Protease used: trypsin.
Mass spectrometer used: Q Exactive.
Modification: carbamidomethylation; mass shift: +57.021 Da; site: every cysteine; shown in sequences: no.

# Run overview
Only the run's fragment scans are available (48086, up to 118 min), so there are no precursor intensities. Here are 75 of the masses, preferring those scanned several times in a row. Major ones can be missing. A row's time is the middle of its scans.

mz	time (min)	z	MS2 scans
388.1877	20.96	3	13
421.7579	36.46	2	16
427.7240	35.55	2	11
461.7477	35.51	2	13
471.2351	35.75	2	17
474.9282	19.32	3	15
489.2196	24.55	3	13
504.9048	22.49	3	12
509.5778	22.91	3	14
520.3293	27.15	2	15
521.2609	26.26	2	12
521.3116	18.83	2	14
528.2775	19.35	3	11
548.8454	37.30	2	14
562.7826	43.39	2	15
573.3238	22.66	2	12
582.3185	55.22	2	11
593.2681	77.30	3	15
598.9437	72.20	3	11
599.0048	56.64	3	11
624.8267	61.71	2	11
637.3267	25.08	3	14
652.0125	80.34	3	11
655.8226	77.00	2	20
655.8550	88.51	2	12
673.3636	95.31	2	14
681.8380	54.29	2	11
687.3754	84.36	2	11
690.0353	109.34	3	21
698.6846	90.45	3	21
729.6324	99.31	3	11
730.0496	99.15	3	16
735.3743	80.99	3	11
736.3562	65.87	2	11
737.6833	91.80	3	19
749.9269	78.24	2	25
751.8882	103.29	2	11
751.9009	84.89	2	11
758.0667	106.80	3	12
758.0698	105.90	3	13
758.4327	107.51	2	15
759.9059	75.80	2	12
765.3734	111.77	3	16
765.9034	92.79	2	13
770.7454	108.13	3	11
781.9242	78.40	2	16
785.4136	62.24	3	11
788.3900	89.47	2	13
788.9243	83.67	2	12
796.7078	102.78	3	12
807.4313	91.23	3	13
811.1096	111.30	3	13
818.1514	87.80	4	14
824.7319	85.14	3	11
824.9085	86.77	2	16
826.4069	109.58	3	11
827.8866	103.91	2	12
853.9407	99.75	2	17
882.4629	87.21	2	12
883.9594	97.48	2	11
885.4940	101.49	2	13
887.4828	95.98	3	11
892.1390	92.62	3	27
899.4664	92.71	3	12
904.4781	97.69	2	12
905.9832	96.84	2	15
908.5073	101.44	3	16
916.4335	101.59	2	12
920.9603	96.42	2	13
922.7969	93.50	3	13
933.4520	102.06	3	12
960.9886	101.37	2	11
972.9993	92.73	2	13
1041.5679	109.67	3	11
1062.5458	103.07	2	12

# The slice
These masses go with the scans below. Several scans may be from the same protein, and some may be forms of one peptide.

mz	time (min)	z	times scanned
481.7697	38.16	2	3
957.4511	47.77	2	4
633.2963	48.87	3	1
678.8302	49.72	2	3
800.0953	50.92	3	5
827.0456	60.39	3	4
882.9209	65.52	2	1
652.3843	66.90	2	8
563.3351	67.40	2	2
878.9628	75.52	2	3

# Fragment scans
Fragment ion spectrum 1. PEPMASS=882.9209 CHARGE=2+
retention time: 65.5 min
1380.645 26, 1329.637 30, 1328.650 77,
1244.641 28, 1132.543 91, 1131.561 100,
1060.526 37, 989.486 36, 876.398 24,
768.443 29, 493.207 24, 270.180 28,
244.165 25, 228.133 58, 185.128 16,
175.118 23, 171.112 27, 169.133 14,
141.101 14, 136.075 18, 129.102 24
Interpreted peaks:
244.17 y2
876.40 y9
989.49 y10
1060.53 y11
1131.56 y12
1244.64 y13
129.10 y1-H2O
185.13 int. IA
Candidate peptides:
1. SDNGFIAALDQSGGSTPK (prob. 0.90)

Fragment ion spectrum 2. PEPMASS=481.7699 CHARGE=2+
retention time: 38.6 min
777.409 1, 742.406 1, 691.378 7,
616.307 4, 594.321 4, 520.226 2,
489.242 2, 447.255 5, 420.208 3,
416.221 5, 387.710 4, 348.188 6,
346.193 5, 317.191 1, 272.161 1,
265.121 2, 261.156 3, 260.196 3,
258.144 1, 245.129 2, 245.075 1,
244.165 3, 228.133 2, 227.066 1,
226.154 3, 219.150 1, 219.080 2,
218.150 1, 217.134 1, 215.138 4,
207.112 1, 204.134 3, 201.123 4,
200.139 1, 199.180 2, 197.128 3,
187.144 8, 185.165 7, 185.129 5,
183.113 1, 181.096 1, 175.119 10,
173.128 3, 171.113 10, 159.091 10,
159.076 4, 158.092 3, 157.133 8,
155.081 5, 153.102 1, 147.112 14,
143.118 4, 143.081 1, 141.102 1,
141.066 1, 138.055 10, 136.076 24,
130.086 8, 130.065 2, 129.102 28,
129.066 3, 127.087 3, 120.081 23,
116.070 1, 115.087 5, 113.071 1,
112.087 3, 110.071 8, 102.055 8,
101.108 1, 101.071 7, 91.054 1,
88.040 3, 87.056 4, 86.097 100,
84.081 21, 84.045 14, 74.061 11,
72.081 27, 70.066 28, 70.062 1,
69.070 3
Interpreted peaks:
147.11 y1
204.13 y2
261.16 y3
348.19 y4
447.26 y5
594.32 y6
691.38 y7
346.19 y7++
171.11 b2
272.16 b3
129.10 y1-H2O
130.09 y1-NH3
387.71 y8-H2O++
416.22 y9-H2O++
153.10 b2-H2O
143.12 a2
244.17 a3
141.07 int. GT-H2O
159.08 int. GT
217.13 int. PF-CO
245.13 int. PF
70.07 P immonium
72.08 V immonium
74.06 T immonium
84.08 K-NH3 immonium
86.10 L/I immonium
101.11 K immonium
120.08 F immonium
Candidate peptides:
1. IGTPFVSGGK (prob. 0.99)

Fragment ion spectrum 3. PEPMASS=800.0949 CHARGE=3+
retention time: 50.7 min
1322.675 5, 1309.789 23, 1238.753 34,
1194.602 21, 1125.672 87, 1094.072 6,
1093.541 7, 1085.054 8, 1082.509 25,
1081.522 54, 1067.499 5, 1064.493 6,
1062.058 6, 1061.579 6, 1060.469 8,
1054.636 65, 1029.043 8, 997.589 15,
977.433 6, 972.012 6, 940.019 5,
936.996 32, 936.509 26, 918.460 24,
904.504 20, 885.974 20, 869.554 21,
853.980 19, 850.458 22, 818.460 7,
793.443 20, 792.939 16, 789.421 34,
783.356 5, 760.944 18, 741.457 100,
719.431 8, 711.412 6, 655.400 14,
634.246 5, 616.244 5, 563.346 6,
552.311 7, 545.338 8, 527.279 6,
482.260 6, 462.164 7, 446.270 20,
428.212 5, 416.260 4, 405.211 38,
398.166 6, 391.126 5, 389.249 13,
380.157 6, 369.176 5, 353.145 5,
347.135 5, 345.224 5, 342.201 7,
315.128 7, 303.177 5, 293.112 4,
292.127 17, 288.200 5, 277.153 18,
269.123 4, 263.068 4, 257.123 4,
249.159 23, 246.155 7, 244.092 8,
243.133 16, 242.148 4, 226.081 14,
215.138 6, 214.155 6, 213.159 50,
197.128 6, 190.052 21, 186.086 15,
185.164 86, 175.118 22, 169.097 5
Interpreted peaks:
175.12 y1
246.16 y2
345.22 y3
446.27 y4
545.34 y5
741.46 y7
869.55 y8
1054.64 y10
1125.67 y11
1238.75 y12
1309.79 y13
655.40 y13++
719.43 y14++
792.94 y15++
850.46 y16++
885.97 y17++
936.51 y18++
972.01 y19++
1029.04 y20++
213.16 b2
342.20 b3
527.28 b5
760.94 y15-CH4SO++
818.46 y16-CH4SO++
853.98 y17-CH4SO++
904.50 y18-CH4SO++
940.02 y19-CH4SO++
1085.05 y21-NH3++
918.46 b18-H2O++
185.16 a2
186.09 int. NA
197.13 int. PV
215.14 int. LE-CO
226.08 int. EN-H2O
242.15 int. IAG
243.13 int. LE
244.09 int. EN
257.12 int. AGQ
263.07 int. DM(+15.99)
315.13 int. ENA
347.14 int. M(+15.99)QA
391.13 int. DM(+15.99)Q
428.21 int. LENA
462.16 int. ADM(+15.99)Q
793.44 y15++ 13C
Candidate peptides:
1. VLENATADM(+15.99)QAIAGQKPVVTVAR (prob. 0.99)

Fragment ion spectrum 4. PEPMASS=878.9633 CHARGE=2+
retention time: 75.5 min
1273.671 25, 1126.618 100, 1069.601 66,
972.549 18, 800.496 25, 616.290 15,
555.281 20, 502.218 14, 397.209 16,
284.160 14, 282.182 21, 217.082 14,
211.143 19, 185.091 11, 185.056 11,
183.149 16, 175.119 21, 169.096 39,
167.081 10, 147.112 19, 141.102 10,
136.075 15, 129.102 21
Interpreted peaks:
175.12 y1
800.50 y7
972.55 y9
1069.60 y10
1126.62 y11
217.08 b2
141.10 int. PA-CO
169.10 int. PA
Candidate peptides:
1. TDVPAFGPGDTVVVQVR (prob. 0.90)

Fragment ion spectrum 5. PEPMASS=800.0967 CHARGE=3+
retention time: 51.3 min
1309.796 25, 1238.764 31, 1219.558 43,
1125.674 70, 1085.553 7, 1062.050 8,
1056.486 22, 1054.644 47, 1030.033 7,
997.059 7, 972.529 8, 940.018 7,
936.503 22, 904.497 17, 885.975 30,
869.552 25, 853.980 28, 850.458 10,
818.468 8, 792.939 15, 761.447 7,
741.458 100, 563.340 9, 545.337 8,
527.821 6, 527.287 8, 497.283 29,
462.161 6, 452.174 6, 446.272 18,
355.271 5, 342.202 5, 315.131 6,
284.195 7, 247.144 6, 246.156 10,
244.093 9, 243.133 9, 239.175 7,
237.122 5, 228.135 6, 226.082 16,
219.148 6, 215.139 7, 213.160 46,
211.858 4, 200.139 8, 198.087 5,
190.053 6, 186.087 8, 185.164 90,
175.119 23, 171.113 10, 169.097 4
Same precursor as scan 3. The peaks in common include scan 3's y10, y11, y12, y13, y15++, y16++, y17++ and y18++.
Interpreted peaks:
175.12 y1
246.16 y2
446.27 y4
545.34 y5
741.46 y7
869.55 y8
1054.64 y10
527.82 y10++
1125.67 y11
563.34 y11++
1238.76 y12
1309.80 y13
792.94 y15++
850.46 y16++
885.98 y17++
936.50 y18++
213.16 b2
342.20 b3
527.29 b5
853.98 y17-CH4SO++
904.50 y18-CH4SO++
185.16 a2
171.11 int. VA
186.09 int. NA
215.14 int. LE-CO
226.08 int. EN-H2O
243.13 int. LE
244.09 int. EN
315.13 int. ENA
462.16 int. ADM(+15.99)Q
Candidate peptides:
1. VLENATADM(+15.99)QAIAGQKPVVTVAR (prob. 0.99)

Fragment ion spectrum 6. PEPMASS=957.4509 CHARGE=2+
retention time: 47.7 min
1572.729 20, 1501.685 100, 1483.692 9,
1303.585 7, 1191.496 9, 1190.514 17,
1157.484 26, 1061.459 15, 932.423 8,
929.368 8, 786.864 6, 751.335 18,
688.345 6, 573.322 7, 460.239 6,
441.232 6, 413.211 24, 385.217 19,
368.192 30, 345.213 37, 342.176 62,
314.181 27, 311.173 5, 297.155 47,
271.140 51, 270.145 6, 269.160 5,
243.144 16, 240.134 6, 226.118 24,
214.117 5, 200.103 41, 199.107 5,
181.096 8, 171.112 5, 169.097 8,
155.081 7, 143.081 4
Interpreted peaks:
1572.73 y14
786.86 y14++
171.11 b2
342.18 b4
314.18 a4
Candidate peptides:
1. GIGNGGGFKM(+15.99)M(+15.99)LEDRSGR (prob. 0.40)

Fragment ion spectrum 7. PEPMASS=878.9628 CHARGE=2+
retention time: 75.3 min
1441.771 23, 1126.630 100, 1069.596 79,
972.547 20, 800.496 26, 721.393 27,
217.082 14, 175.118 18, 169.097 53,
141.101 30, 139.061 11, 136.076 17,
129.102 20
The same precursor as scan 4 and at about the same time. The peaks in common include scan 4's b2, y1, y7, y9, y10 and y11.
Interpreted peaks:
175.12 y1
800.50 y7
972.55 y9
1069.60 y10
1126.63 y11
1441.77 y14
721.39 y14++
217.08 b2
141.10 int. PA-CO
169.10 int. PA
Candidate peptides:
1. TDVPAFGPGDTVVVQVR (prob. 0.90)

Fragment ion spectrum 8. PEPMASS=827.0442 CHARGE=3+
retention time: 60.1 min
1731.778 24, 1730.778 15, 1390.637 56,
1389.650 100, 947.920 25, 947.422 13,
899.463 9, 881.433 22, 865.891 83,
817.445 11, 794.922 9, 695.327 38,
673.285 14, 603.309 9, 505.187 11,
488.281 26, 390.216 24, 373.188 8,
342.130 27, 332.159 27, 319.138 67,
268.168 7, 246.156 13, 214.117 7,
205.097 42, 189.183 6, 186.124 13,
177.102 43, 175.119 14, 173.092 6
Interpreted peaks:
175.12 y1
246.16 y2
695.33 y12++
1730.78 y15
865.89 y15++
947.42 y16++
205.10 b2
319.14 b3
177.10 a2
186.12 int. NV-CO
214.12 int. NV
268.17 int. VPA
332.16 int. PAY
342.13 int. PED
673.29 int. PAYPED
947.92 y16++ 13C
1731.78 y15 13C
Candidate peptides:
1. GFNVPAYPEDPTTDEEKDVEAR (prob. 0.90)

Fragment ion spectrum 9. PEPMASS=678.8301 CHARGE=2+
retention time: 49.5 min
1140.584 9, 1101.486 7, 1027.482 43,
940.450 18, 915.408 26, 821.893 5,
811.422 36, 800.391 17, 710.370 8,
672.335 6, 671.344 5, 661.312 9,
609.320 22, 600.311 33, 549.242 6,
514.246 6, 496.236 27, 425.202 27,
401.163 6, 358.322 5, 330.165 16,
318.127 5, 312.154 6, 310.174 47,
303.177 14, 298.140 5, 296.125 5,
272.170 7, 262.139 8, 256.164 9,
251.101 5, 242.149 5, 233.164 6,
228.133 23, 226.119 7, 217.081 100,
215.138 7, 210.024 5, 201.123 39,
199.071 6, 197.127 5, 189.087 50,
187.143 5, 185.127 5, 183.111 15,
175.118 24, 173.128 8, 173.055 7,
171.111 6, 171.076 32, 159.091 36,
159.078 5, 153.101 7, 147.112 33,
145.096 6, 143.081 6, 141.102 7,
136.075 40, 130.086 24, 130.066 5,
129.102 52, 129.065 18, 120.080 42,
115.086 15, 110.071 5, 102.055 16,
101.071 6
Interpreted peaks:
147.11 y1
310.17 y2
425.20 y3
496.24 y4
609.32 y5
710.37 y6
811.42 y7
940.45 y8
1027.48 y9
514.25 y9++
1140.58 y10
217.08 b2
330.17 b3
129.10 y1-H2O
130.09 y1-NH3
199.07 b2-H2O
312.15 b3-H2O
189.09 a2
173.13 int. LS-CO
183.11 int. LS-H2O
185.13 int. LA
187.14 int. TL-CO
197.13 int. TL-H2O
201.12 int. LS
215.14 int. TL
318.13 int. SET
102.06 E immonium
136.08 Y immonium
Candidate peptides:
1. TDLSETTLADYK (prob. 0.99)

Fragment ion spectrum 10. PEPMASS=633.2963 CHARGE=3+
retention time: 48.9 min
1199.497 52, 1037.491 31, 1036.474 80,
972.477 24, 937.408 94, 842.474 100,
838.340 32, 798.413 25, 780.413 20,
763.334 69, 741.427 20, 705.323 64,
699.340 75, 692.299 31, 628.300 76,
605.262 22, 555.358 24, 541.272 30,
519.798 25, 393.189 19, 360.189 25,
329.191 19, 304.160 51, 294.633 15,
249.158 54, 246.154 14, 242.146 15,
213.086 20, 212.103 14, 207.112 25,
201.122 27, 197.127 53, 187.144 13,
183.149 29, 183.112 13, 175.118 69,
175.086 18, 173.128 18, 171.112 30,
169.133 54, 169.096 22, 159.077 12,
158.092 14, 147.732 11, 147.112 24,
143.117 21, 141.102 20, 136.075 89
Interpreted peaks:
175.12 y1
393.19 y3
605.26 y5
692.30 y6
763.33 y7
838.34 b7
937.41 b8
1036.47 b9
158.09 y1-NH3
329.19 y3-CH4SO
541.27 y5-CH4SO
628.30 y6-CH4SO
699.34 y7-CH4SO
169.10 b2-NH3
972.48 b9-CH4SO
Candidate peptides:
1. KGEM(+15.99)NFDVVVASPDAM(+15.99)R (prob. 0.95)

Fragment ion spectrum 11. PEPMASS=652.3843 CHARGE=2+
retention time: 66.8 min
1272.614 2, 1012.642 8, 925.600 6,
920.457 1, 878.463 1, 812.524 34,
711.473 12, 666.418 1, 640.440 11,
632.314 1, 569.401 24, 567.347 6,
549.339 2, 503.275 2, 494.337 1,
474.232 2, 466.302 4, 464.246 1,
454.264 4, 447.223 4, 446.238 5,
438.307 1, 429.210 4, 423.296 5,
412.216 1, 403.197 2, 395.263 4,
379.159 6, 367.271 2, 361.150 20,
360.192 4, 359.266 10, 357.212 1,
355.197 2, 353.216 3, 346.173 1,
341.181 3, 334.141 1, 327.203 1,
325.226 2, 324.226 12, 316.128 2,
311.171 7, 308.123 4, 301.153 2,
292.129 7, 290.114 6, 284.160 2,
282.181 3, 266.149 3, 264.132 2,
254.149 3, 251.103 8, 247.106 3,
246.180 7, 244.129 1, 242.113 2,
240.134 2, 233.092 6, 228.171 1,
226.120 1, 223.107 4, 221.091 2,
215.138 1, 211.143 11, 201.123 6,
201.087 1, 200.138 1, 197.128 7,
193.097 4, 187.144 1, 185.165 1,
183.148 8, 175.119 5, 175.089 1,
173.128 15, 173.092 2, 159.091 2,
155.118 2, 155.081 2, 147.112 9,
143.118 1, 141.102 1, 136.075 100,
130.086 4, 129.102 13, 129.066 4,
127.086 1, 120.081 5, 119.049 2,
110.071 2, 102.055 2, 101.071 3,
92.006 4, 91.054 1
Interpreted peaks:
147.11 y1
246.18 y2
359.27 y3
569.40 y5
640.44 y6
711.47 y7
812.52 y8
925.60 y9
1012.64 y10
129.07 b2
292.13 b3
379.16 b4
129.10 y1-H2O
130.09 y1-NH3
228.17 y2-H2O
361.15 b4-H2O
474.23 b5-H2O
101.07 a2
264.13 a3
155.08 int. TA-H2O
173.09 int. TA
173.13 int. SI-CO
183.15 int. PI-CO
187.14 int. IT-CO
193.10 int. GY-CO
197.13 int. IT-H2O
201.12 int. SI
211.14 int. PI
215.14 int. IT
221.09 int. GY
223.11 int. YS-CO
226.12 int. TAA-H2O
233.09 int. YS-H2O
240.13 int. AAP
244.13 int. TAA
251.10 int. YS
282.18 int. API
290.11 int. GYS-H2O
308.12 int. GYS
324.23 int. PII
341.18 int. TAAP
353.22 int. AAPI
357.21 int. ITAA
395.26 int. APII
423.30 int. PIIV
136.08 Y immonium
Candidate peptides:
1. AGYSITAAPIIVK (prob. 0.99)

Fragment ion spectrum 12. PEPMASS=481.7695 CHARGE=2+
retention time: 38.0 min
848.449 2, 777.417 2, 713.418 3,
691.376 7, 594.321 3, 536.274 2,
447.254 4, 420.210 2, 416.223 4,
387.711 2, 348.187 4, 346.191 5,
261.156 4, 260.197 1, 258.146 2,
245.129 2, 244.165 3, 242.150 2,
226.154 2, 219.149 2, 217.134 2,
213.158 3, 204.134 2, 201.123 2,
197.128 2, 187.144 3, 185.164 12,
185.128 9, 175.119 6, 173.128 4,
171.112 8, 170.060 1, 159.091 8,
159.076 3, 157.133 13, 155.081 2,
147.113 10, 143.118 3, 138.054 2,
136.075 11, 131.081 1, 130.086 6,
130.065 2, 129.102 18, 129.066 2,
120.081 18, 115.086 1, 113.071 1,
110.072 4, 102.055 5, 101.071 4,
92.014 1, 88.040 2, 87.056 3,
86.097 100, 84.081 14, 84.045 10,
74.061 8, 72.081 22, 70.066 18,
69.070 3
Same precursor as scan 2. Shared peaks include scan 2's y1, y2, y3, y4, y5, y6, y7 and y7++.
Interpreted peaks:
147.11 y1
204.13 y2
261.16 y3
348.19 y4
447.25 y5
594.32 y6
691.38 y7
346.19 y7++
171.11 b2
129.10 y1-H2O
130.09 y1-NH3
387.71 y8-H2O++
416.22 y9-H2O++
143.12 a2
244.17 a3
131.08 int. GT-CO
159.08 int. GT
217.13 int. PF-CO
245.13 int. PF
70.07 P immonium
72.08 V immonium
74.06 T immonium
84.08 K-NH3 immonium
86.10 L/I immonium
120.08 F immonium
Candidate peptides:
1. IGTPFVSGGK (prob. 0.99)

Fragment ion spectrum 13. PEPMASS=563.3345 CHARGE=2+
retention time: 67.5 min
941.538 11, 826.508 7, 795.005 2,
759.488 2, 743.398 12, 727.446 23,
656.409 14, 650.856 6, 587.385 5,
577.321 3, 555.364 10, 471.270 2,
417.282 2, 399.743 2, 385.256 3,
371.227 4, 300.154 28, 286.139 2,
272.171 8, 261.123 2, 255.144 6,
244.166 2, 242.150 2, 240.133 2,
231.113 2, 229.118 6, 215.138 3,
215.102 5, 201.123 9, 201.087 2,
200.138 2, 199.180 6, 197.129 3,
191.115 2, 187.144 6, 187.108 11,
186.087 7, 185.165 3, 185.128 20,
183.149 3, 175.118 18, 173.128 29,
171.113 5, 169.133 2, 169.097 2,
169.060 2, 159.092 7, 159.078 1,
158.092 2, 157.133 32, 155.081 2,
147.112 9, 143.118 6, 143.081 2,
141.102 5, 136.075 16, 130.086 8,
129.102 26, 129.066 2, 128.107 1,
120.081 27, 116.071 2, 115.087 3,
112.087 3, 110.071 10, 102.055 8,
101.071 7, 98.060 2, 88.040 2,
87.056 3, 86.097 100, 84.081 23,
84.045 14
Interpreted peaks:
175.12 y1
272.17 y2
385.26 y3
555.36 y5
656.41 y6
727.45 y7
826.51 y8
941.54 y9
471.27 y9++
185.13 b2
300.15 b3
158.09 y1-NH3
255.14 y2-NH3
157.13 a2
143.12 int. VA-CO
171.11 int. VA
187.11 int. DV-CO
201.12 int. LD-CO
215.10 int. DV
229.12 int. LD
286.14 int. DVA
86.10 L/I immonium
88.04 D immonium
112.09 R-NH3 immonium
Candidate peptides:
1. ALDVATGILPR (prob. 0.99)

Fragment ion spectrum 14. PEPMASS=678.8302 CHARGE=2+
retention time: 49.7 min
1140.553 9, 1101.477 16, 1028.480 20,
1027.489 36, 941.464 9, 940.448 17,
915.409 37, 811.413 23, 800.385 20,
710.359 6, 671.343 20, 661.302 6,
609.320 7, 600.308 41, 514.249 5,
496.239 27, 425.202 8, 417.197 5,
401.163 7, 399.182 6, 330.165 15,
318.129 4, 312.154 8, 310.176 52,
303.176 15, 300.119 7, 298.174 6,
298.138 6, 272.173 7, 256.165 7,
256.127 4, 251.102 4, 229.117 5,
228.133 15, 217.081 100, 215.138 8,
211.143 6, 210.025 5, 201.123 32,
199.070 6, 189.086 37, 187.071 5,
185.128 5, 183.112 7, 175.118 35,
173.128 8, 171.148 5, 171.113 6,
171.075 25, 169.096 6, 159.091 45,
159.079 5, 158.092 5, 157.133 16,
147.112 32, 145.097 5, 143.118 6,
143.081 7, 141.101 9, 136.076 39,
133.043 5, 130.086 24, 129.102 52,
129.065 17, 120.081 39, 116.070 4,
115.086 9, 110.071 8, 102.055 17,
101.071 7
Same precursor as scan 9 and at about the same time. The peaks in common include scan 9's y1, y2, y3, y4, y5, y7, y9 and y9++.
Interpreted peaks:
147.11 y1
310.18 y2
425.20 y3
496.24 y4
609.32 y5
811.41 y7
1027.49 y9
514.25 y9++
217.08 b2
330.17 b3
417.20 b4
129.10 y1-H2O
130.09 y1-NH3
199.07 b2-H2O
312.15 b3-H2O
399.18 b4-H2O
189.09 a2
157.13 int. LA-CO
173.13 int. LS-CO
183.11 int. LS-H2O
185.13 int. LA
187.07 int. AD
201.12 int. LS
215.14 int. TL
229.12 int. DL
300.12 int. SET-H2O
318.13 int. SET
102.06 E immonium
136.08 Y immonium
Candidate peptides:
1. TDLSETTLADYK (prob. 0.99)

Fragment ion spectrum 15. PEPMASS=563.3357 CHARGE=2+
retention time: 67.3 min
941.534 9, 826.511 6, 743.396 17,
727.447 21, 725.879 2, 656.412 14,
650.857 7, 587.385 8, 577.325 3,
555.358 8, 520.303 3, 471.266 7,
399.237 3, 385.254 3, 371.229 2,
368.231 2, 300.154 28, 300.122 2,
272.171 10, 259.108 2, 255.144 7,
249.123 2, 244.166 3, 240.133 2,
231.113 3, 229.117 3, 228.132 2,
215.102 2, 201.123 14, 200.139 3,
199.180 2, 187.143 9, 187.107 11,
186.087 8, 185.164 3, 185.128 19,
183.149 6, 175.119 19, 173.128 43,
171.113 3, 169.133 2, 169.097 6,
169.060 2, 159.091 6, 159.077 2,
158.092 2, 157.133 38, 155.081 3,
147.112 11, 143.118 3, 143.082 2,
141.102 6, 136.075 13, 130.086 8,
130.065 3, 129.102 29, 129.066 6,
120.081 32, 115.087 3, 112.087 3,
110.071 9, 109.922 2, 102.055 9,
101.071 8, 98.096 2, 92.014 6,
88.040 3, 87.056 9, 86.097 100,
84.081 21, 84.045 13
The same precursor as scan 13 and at about the same time. Shared peaks include scan 13's y2, y3, y5, y6, y7, y8, y9 and y9++.
Interpreted peaks:
175.12 y1
272.17 y2
385.25 y3
555.36 y5
656.41 y6
727.45 y7
826.51 y8
941.53 y9
471.27 y9++
185.13 b2
300.15 b3
158.09 y1-NH3
255.14 y2-NH3
368.23 y3-NH3
157.13 a2
143.12 int. VA-CO
159.08 int. TG
171.11 int. VA
187.11 int. DV-CO
201.12 int. LD-CO
215.10 int. DV
229.12 int. LD
86.10 L/I immonium
88.04 D immonium
112.09 R-NH3 immonium
Candidate peptides:
1. ALDVATGILPR (prob. 0.99)

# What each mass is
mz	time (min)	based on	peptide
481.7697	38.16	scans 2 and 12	IGTPFVSGGK
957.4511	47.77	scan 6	GIGNGGGFKM(+15.99)M(+15.99)LEDRSGR (only a guess)
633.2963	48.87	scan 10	KGEM(+15.99)NFDVVVASPDAM(+15.99)R
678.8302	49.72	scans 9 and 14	TDLSETTLADYK
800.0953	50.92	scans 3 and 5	VLENATADM(+15.99)QAIAGQKPVVTVAR
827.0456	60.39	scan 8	GFNVPAYPEDPTTDEEKDVEAR
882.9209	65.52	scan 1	SDNGFIAALDQSGGSTPK
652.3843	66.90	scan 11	AGYSITAAPIIVK
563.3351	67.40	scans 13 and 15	ALDVATGILPR
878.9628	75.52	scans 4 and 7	TDVPAFGPGDTVVVQVR